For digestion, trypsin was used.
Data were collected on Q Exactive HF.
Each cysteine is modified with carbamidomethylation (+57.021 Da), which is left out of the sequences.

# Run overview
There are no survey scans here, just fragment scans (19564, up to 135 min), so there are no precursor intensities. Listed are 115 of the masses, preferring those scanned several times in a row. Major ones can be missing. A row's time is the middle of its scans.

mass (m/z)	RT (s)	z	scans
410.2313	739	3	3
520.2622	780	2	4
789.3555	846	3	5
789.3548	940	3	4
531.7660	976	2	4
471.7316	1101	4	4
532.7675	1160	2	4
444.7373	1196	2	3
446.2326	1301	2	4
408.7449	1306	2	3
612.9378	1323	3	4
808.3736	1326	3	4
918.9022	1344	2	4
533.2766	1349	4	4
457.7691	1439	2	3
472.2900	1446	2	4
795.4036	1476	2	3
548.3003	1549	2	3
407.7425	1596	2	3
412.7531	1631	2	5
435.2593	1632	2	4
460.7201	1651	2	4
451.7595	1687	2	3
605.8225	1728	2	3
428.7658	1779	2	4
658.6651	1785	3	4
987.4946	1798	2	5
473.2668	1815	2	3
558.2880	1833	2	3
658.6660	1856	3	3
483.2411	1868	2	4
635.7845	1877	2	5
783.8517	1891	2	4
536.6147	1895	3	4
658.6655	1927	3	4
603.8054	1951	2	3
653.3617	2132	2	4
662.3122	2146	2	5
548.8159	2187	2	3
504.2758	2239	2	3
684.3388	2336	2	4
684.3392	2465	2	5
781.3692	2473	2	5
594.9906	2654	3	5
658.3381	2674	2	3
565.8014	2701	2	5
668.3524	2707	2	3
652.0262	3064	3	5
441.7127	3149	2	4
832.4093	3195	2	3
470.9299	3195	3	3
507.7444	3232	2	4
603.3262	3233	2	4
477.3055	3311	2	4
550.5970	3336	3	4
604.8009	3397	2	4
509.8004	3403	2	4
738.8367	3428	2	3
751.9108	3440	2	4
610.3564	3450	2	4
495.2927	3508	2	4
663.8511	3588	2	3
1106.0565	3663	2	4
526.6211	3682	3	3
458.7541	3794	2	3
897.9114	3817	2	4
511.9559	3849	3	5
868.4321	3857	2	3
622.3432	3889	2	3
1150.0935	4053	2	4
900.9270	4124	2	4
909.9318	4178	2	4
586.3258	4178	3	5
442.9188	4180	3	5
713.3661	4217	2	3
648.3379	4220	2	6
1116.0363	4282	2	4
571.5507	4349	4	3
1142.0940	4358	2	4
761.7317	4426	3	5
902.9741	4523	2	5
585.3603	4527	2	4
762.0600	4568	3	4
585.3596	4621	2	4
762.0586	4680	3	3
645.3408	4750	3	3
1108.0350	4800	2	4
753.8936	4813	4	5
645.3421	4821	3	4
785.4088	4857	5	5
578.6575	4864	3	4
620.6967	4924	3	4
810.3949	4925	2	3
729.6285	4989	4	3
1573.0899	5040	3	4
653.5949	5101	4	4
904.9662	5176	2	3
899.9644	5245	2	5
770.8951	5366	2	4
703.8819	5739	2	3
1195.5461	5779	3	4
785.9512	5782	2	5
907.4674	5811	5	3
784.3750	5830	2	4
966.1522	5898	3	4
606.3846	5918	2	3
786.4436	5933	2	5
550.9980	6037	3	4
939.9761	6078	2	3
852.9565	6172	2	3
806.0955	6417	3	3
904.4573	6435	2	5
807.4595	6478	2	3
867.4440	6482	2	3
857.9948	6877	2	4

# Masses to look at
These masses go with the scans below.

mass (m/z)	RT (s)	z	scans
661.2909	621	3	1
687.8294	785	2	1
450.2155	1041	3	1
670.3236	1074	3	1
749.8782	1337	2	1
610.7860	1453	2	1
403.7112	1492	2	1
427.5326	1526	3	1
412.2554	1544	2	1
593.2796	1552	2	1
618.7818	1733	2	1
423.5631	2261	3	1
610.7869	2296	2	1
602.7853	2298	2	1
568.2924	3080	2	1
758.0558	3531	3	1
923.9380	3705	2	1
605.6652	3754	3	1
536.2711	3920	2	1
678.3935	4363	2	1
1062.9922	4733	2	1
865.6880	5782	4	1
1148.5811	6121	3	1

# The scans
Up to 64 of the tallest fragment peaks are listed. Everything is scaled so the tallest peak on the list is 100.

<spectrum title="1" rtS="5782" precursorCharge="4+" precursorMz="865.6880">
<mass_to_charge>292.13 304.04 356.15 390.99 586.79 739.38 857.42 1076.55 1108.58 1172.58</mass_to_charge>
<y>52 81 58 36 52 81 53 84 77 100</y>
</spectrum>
Proposed peptides: {"AYGLTTPEEIVAPSLM[Oxidation]AQNATLPFAHIDM[Oxidation]LGR": "60%"}
Fragment annotation: 857.42: y7, 1172.58: y10, 586.79: y10++, 292.13: b3, 356.15: internal PEE

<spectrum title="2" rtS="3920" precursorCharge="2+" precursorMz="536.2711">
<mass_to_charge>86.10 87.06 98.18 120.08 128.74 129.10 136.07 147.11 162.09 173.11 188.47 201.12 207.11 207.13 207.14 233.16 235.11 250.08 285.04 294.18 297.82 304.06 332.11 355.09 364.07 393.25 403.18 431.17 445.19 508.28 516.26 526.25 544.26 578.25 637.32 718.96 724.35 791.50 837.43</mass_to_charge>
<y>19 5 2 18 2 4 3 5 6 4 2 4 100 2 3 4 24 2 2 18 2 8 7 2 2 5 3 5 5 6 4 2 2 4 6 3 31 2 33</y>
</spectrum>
Proposed peptides: {"SFLSEDVFK": "99%"}
Fragment annotation: 147.11: y1, 294.18: y2, 393.25: y3, 508.28: y4, 637.32: y5, 724.35: y6, 837.43: y7, 235.11: b2, 129.10: y1-H2O, 207.11: a2, 201.12: internal LS, 332.11: internal SED, 431.17: internal SEDV, 445.19: internal LSED, 86.10: immonium L/I, 120.08: immonium F

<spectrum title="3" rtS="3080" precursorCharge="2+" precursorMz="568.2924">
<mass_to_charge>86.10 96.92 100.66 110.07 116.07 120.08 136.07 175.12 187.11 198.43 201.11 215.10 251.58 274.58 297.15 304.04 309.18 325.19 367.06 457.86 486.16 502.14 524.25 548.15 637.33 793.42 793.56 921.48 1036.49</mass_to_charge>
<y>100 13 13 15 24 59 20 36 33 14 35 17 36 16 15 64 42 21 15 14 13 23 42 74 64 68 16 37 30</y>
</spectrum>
Proposed peptides: {"VDGAGVLSFDR": "99%"}
Fragment annotation: 175.12: y1, 524.25: y4, 637.33: y5, 793.42: y7, 921.48: y9, 1036.49: y10, 215.10: b2, 187.11: a2, 86.10: immonium L/I, 120.08: immonium F

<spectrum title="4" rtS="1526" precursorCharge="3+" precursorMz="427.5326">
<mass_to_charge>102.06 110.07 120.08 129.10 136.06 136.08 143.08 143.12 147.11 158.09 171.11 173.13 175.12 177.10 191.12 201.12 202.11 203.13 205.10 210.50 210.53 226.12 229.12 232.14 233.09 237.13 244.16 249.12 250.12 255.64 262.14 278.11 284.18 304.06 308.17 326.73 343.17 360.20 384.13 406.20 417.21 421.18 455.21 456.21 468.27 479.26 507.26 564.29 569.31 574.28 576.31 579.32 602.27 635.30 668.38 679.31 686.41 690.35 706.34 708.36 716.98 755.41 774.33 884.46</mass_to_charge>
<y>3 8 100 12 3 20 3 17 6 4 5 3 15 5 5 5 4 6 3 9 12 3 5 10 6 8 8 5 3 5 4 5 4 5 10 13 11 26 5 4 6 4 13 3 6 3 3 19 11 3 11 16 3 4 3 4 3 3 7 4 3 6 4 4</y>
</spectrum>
Proposed peptides: {"VHAM[Oxidation]FDGFQGR": "99%"}
Fragment annotation: 175.12: y1, 232.14: y2, 360.20: y3, 507.26: y4, 564.29: y5, 679.31: y6, 237.13: b2, 308.17: b3, 455.21: b4, 602.27: b5, 774.33: b7, 158.09: y1-NH3, 343.17: y3-NH3, 574.28: a5, 406.20: prec-CH4SO+++, 177.10: internal GF-CO, 205.10: internal GF, 110.07: immonium H, 120.08: immonium F
Another precursor seems to contribute: GIVEESVTGVHR (3+), giving 171.11: b2, 468.27: y4, 569.31: y5, 668.38: y6, 884.46: y8

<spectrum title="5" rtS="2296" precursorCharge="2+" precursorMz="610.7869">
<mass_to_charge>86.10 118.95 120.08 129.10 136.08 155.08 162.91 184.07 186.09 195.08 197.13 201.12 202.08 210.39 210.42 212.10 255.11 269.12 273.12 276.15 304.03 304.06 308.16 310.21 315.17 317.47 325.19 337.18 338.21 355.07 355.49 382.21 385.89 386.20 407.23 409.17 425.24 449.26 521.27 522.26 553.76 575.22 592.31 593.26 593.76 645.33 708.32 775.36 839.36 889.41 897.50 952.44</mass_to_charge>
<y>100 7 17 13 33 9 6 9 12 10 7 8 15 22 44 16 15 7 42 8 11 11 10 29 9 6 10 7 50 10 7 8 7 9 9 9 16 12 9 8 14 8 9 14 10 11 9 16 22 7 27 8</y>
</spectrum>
Proposed peptides: {"NPGIM[Oxidation]VGMEEK": "65%", "NPGIMVGM[Oxidation]EEK": "30%"}
These differ only in where the modification sits.
Fragment annotation (best match): 276.15: y2, 593.26: y5, 839.36: y7, 952.44: y8, 553.76: y10++, 212.10: b2, 269.12: b3, 382.21: b4, 129.10: y1-H2O, 775.36: y7-CH4SO, 195.08: b2-NH3, 86.10: immonium L/I

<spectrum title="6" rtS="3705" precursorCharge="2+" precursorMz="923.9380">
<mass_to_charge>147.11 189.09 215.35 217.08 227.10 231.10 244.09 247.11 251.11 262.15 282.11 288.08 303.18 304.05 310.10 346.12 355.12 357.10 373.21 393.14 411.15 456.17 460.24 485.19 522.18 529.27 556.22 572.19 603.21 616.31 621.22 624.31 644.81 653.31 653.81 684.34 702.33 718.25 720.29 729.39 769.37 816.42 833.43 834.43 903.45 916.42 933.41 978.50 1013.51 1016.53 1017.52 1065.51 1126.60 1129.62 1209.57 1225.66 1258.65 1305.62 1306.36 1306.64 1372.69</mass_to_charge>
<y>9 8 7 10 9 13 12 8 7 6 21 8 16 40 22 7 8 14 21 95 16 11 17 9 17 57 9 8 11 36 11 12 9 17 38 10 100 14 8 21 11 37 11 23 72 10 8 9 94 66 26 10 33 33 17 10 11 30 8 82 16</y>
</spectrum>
Proposed peptides: {"SEEENEILSSLSPEQR": "99%"}
Fragment annotation: 303.18: y2, 529.27: y4, 616.31: y5, 729.39: y6, 816.42: y7, 903.45: y8, 1016.53: y9, 1129.62: y10, 1258.65: y11, 1372.69: y12, 217.08: b2, 346.12: b3, 718.25: b6, 572.19: b5-NH3, 189.09: a2

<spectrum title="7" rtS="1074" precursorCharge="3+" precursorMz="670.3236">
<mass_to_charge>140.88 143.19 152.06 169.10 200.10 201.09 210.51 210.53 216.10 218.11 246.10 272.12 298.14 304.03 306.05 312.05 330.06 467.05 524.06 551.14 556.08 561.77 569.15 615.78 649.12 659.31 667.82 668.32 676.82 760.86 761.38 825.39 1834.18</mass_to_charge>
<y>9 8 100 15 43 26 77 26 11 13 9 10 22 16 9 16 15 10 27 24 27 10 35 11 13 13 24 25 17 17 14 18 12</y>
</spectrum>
Proposed peptides: {"AEEHKVNGVEGTTPAEAAQA": "90%"}
Fragment annotation: 218.11: y2, 201.09: b2, 676.82: b13++, 825.39: b16++, 200.10: y2-H2O, 272.12: y3-NH3, 667.82: b13-H2O++, 668.32: b13-NH3++, 298.14: internal PAE

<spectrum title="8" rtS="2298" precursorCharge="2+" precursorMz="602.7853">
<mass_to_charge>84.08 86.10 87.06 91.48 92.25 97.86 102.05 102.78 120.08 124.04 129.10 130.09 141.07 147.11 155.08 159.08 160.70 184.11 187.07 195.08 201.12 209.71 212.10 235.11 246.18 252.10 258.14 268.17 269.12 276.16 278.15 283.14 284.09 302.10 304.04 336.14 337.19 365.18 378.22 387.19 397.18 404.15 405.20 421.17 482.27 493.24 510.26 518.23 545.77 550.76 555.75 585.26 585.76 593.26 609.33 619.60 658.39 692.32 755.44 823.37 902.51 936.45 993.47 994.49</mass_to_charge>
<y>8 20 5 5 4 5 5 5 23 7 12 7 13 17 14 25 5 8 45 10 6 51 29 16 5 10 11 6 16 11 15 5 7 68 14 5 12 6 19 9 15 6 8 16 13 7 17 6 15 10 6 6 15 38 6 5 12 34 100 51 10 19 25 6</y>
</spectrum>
Proposed peptides: {"NPGIMVGMEEK": "90%"}
Fragment annotation: 147.11: y1, 276.16: y2, 405.20: y3, 593.26: y5, 692.32: y6, 823.37: y7, 936.45: y8, 993.47: y9, 545.77: y10++, 212.10: b2, 269.12: b3, 129.10: y1-H2O, 130.09: y1-NH3, 258.14: y2-H2O, 387.19: y3-H2O, 518.23: y4-H2O, 195.08: b2-NH3, 252.10: b3-NH3, 365.18: b4-NH3, 87.06: a1, 184.11: a2, 268.17: internal PGI, 84.08: immonium K-NH3, 86.10: immonium L/I, 102.05: immonium E

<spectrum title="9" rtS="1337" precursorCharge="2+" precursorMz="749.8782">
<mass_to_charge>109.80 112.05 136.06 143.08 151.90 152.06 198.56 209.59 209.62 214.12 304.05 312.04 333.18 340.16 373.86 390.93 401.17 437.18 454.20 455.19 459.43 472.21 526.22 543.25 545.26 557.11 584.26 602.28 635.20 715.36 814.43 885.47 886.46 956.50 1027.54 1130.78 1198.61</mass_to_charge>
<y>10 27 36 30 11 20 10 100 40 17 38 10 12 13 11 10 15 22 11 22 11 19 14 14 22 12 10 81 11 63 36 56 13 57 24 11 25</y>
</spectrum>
Proposed peptides: {"AAASGNAAAVIGPDGEK": "99%"}
Fragment annotation: 333.18: y3, 545.26: y5, 602.28: y6, 715.36: y7, 814.43: y8, 885.47: y9, 956.50: y10, 1027.54: y11, 1198.61: y13, 143.08: b2, 214.12: b3, 472.21: b6, 543.25: b7, 340.16: b5-H2O, 454.20: b6-H2O, 455.19: b6-NH3, 526.22: b7-NH3

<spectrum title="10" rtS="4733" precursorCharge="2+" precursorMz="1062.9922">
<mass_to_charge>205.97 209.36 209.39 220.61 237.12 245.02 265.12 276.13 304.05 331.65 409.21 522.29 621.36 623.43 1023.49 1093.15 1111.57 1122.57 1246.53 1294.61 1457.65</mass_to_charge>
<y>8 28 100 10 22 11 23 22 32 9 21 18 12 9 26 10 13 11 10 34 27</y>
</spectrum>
Proposed peptides: {"TYFQQYGDVADSEVLFDK": "90%"}
Fragment annotation: 409.21: y3, 522.29: y4, 621.36: y5, 1023.49: y9, 1122.57: y10, 1294.61: y12, 265.12: b2, 237.12: a2

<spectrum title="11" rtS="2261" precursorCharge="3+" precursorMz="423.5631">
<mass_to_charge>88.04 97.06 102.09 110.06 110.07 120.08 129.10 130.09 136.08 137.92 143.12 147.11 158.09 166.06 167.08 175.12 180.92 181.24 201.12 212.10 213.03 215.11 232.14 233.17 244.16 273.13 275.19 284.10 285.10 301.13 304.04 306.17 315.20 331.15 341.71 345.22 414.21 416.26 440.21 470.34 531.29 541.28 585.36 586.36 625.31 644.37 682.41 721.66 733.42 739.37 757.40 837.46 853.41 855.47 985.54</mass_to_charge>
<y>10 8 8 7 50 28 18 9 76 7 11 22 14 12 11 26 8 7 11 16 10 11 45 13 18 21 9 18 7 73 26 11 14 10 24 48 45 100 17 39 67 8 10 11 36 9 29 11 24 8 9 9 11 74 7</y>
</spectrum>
Proposed peptides: {"IYHPNIDALGR": "99%"}
Fragment annotation: 175.12: y1, 232.14: y2, 345.22: y3, 416.26: y4, 531.29: y5, 644.37: y6, 855.47: y8, 414.21: b3, 625.31: b5, 158.09: y1-NH3, 215.11: y2-NH3, 837.46: y8-H2O, 212.10: internal PN, 273.13: internal YH-CO, 301.13: internal YH, 440.21: internal PNID, 88.04: immonium D, 110.07: immonium H, 136.08: immonium Y

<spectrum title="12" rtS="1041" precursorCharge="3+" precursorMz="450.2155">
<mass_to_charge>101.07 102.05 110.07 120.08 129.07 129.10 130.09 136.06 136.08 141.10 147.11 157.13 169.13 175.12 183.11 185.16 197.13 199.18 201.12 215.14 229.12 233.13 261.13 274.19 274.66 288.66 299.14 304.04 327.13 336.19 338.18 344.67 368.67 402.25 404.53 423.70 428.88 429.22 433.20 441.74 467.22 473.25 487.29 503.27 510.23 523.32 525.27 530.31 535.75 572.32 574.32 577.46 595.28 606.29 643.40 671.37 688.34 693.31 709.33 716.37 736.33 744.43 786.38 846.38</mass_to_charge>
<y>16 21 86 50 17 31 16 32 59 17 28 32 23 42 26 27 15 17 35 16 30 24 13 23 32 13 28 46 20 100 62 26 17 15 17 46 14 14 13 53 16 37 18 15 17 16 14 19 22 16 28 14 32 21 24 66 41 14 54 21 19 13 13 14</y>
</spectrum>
Proposed peptides: {"M[Oxidation]IELHNQEYR": "99%"}
Fragment annotation: 175.12: y1, 338.18: y2, 467.22: y3, 595.28: y4, 709.33: y5, 846.38: y6, 423.70: y6++, 261.13: b2, 535.75: y8-H2O++, 197.13: b2-CH4SO, 433.20: b7-NH3++, 233.13: a2, 428.88: prec-CH4SO+++, 101.07: immonium Q, 102.05: immonium E, 110.07: immonium H, 136.08: immonium Y

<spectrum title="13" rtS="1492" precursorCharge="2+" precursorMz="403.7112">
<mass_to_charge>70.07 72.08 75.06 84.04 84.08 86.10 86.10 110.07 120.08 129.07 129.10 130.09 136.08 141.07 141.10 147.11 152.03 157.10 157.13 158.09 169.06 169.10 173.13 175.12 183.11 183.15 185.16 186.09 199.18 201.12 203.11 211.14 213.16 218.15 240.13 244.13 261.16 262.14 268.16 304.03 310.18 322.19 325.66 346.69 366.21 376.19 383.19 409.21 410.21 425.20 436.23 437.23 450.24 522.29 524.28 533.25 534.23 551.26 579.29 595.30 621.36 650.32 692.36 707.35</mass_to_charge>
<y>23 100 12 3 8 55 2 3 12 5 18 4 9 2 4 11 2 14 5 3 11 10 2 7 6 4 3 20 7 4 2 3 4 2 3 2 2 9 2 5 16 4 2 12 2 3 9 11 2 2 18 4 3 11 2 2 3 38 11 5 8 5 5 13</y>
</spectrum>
Proposed peptides: unidentified

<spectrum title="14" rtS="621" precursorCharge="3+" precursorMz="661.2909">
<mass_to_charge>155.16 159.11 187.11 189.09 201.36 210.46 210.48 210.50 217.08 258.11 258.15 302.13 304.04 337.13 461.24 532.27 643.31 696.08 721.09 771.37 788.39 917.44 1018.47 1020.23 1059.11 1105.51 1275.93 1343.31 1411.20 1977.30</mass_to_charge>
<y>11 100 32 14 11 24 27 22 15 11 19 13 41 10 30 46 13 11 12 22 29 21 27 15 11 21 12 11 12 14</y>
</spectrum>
Proposed peptides: {"SVDTGSGSDASTEQQAGEQK": "90%"}
Fragment annotation: 461.24: y4, 532.27: y5, 788.39: y7, 917.44: y8, 1018.47: y9, 1105.51: y10, 187.11: b2, 302.13: b3, 258.15: y2-NH3, 643.31: y6-NH3, 771.37: y7-NH3, 159.11: a2, 217.08: internal DT, 258.11: internal EQ

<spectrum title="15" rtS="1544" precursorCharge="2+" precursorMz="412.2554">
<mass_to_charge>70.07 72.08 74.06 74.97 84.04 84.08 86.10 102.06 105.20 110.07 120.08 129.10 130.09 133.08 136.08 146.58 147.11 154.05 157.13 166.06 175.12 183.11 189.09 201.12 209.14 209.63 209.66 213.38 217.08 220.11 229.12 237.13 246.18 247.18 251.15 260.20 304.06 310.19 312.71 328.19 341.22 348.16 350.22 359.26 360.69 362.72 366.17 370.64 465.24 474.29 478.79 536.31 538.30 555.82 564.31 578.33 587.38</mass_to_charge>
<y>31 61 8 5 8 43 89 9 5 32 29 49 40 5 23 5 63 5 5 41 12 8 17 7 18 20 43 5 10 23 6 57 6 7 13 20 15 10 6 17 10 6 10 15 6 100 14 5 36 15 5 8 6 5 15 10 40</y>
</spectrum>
Proposed peptides: {"VHLDVLK": "98%"}
Fragment annotation: 147.11: y1, 260.20: y2, 359.26: y3, 474.29: y4, 587.38: y5, 362.72: y6++, 237.13: b2, 350.22: b3, 465.24: b4, 564.31: b5, 129.10: y1-H2O, 130.09: y1-NH3, 209.14: a2, 536.31: a5, 201.12: internal LD-CO, 229.12: internal LD, 251.15: internal HL, 328.19: internal LDV, 366.17: internal HLD, 72.08: immonium V, 84.08: immonium K-NH3, 86.10: immonium L/I, 110.07: immonium H

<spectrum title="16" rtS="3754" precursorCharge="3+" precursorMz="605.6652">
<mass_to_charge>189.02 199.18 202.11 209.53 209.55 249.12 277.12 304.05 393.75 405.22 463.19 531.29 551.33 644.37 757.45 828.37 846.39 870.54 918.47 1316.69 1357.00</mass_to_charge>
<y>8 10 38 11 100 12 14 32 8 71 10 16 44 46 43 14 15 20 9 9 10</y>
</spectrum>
Proposed peptides: {"FEEGVGKPAKQLQDLR": "90%"}
Fragment annotation: 531.29: y4, 644.37: y5, 277.12: b2, 463.19: b4, 249.12: a2

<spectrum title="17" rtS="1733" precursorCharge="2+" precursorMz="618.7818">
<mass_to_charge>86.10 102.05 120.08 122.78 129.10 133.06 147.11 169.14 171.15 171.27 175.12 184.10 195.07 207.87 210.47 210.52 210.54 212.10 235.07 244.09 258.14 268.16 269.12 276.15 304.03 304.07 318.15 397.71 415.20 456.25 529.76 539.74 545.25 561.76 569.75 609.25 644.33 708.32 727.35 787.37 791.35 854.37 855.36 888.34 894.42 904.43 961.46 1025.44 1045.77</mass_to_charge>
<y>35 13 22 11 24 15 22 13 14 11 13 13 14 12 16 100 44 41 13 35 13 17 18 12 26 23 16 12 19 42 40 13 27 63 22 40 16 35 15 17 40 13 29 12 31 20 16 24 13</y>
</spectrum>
Compared with scan 8, the neutral mass is about 31.99 Da heavier. Shared peaks include that scan's b2, b3, y1 and y2. Shifted by that mass, divided by the ion's charge: scan 8's y7 to 855.36, y9 to 1025.44, y10++ to 561.76.
Proposed peptides: {"NPGIM[Oxidation]VGM[Oxidation]EEK": "99%"}
Fragment annotation: 147.11: y1, 276.15: y2, 609.25: y5, 708.32: y6, 855.36: y7, 1025.44: y9, 561.76: y10++, 212.10: b2, 269.12: b3, 129.10: y1-H2O, 258.14: y2-H2O, 545.25: y5-CH4SO, 791.35: y7-CH4SO, 961.46: y9-CH4SO, 529.76: y10-CH4SO++, 195.07: b2-NH3, 268.16: internal PGI, 318.15: internal GIM[Oxidation], 415.20: internal PGIM[Oxidation], 86.10: immonium L/I, 102.05: immonium E

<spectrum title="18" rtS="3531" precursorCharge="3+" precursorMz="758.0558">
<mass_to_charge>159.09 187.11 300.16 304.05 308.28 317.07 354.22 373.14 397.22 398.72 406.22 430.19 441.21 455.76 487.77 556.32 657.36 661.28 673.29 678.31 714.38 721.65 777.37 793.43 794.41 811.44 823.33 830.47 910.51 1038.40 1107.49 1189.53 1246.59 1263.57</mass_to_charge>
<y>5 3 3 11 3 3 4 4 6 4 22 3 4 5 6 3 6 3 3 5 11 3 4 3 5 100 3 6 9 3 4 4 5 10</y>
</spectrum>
Proposed peptides: {"EYSGLQVQSDVGVVPGTNAPVR": "90%"}
Fragment annotation: 556.32: y5, 657.36: y6, 714.38: y7, 811.44: y8, 406.22: y8++, 910.51: y9, 455.76: y9++, 678.31: b6, 777.37: b7, 1107.49: b10, 1263.57: b12, 354.22: y3-NH3, 793.43: y8-H2O, 794.41: y8-NH3, 397.22: y8-H2O++, 661.28: b6-NH3, 1189.53: b11-NH3, 441.21: internal PGTNA

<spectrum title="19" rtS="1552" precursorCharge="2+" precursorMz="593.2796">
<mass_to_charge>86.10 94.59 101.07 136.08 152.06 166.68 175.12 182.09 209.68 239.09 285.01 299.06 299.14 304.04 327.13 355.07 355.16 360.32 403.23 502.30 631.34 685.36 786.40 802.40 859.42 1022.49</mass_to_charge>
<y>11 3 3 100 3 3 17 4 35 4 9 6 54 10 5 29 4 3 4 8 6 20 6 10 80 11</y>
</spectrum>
Proposed peptides: {"YYGGNEVIDR": "99%"}
Fragment annotation: 175.12: y1, 403.23: y3, 502.30: y4, 631.34: y5, 802.40: y7, 859.42: y8, 1022.49: y9, 327.13: b2, 299.14: a2, 86.10: immonium L/I, 136.08: immonium Y

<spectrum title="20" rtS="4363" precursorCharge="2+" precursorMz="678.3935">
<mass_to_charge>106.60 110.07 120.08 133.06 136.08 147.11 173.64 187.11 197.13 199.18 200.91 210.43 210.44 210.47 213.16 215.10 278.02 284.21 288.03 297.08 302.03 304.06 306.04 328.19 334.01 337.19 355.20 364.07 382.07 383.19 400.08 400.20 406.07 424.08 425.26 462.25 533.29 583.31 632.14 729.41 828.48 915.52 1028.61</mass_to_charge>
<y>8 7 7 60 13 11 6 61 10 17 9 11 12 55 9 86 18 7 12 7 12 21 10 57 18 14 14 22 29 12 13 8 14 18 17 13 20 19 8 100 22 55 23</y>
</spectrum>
Proposed peptides: {"DVLLSVPVASIDK": "99%"}
Fragment annotation: 147.11: y1, 462.25: y4, 533.29: y5, 729.41: y7, 828.48: y8, 915.52: y9, 1028.61: y10, 215.10: b2, 328.19: b3, 187.11: a2, 197.13: internal VP, 213.16: internal VL, 355.20: internal PVAS, 583.31: internal PVASID

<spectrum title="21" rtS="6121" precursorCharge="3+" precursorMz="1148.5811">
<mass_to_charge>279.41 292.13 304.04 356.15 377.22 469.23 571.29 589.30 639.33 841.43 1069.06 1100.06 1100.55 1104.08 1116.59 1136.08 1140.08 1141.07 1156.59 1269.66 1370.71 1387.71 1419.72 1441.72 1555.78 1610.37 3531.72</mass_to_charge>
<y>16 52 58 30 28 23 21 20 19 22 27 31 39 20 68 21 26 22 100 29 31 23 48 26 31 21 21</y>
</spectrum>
Proposed peptides: {"AYGLTTPEEIVAPSLM[Oxidation]AQNATLPFAHIDMLGR": "60%"}
Fragment annotation: 841.43: y7, 1156.59: y10, 1269.66: y11, 1370.71: y12, 1555.78: y14, 1100.06: y20++, 292.13: b3, 589.30: b6-H2O, 639.33: internal PEEIVA

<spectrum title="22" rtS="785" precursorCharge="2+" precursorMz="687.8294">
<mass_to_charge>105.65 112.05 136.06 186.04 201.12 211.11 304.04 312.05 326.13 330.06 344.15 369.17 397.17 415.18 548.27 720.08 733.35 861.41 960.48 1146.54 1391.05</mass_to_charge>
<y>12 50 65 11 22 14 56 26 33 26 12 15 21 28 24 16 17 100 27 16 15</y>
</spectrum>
Proposed peptides: {"EVDAVGAGQGTGDAK": "90%"}
Fragment annotation: 548.27: y6, 733.35: y8, 861.41: y10, 960.48: y11, 1146.54: y13, 344.15: b3, 415.18: b4, 211.11: b2-H2O, 326.13: b3-H2O, 397.17: b4-H2O, 201.12: a2

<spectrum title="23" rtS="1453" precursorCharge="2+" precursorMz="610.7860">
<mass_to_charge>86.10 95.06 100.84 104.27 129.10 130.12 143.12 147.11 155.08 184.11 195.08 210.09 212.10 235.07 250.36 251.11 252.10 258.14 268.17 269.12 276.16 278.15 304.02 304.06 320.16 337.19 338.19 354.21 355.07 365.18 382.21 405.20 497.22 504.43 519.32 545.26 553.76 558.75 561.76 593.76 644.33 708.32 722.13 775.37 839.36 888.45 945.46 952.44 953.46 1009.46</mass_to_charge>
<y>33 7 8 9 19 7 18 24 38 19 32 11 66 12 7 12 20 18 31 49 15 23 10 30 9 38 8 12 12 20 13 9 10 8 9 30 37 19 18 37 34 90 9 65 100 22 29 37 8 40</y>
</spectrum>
Against scan 17, this peptide measures about 15.99 Da lighter. The peaks in common include scan 17's b2, b3, y1, y2 and y6. Shifted by that mass, divided by the ion's charge: scan 17's y7 to 839.36, y9 to 1009.46, y10++ to 553.76.
Proposed peptides: {"NPGIMVGM[Oxidation]EEK": "99%"}
Fragment annotation: 147.11: y1, 276.16: y2, 405.20: y3, 708.32: y6, 839.36: y7, 952.44: y8, 1009.46: y9, 553.76: y10++, 212.10: b2, 269.12: b3, 382.21: b4, 129.10: y1-H2O, 258.14: y2-H2O, 644.33: y6-CH4SO, 775.37: y7-CH4SO, 888.45: y8-CH4SO, 545.26: y10-NH3++, 195.08: b2-NH3, 251.11: b3-H2O, 252.10: b3-NH3, 365.18: b4-NH3, 184.11: a2, 354.21: a4, 155.08: internal PG, 268.17: internal PGI, 86.10: immonium L/I

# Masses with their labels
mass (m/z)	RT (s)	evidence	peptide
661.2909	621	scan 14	SVDTGSGSDASTEQQAGEQK
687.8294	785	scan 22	EVDAVGAGQGTGDAK
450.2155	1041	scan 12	M[Oxidation]IELHNQEYR
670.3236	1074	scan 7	AEEHKVNGVEGTTPAEAAQA
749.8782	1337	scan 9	AAASGNAAAVIGPDGEK
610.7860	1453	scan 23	NPGIMVGM[Oxidation]EEK
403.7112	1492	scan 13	no label
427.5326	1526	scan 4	VHAM[Oxidation]FDGFQGR
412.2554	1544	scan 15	VHLDVLK
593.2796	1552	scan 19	YYGGNEVIDR
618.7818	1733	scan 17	NPGIM[Oxidation]VGM[Oxidation]EEK
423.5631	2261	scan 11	IYHPNIDALGR
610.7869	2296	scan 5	NPGIM[Oxidation]VGMEEK (site uncertain)
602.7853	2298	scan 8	NPGIMVGMEEK
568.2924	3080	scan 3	VDGAGVLSFDR
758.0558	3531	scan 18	EYSGLQVQSDVGVVPGTNAPVR
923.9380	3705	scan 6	SEEENEILSSLSPEQR
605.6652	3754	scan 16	FEEGVGKPAKQLQDLR
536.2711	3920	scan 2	SFLSEDVFK
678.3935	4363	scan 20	DVLLSVPVASIDK
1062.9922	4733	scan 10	TYFQQYGDVADSEVLFDK
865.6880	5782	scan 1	AYGLTTPEEIVAPSLM[Oxidation]AQNATLPFAHIDM[Oxidation]LGR (uncertain)
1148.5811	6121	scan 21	AYGLTTPEEIVAPSLM[Oxidation]AQNATLPFAHIDMLGR (uncertain)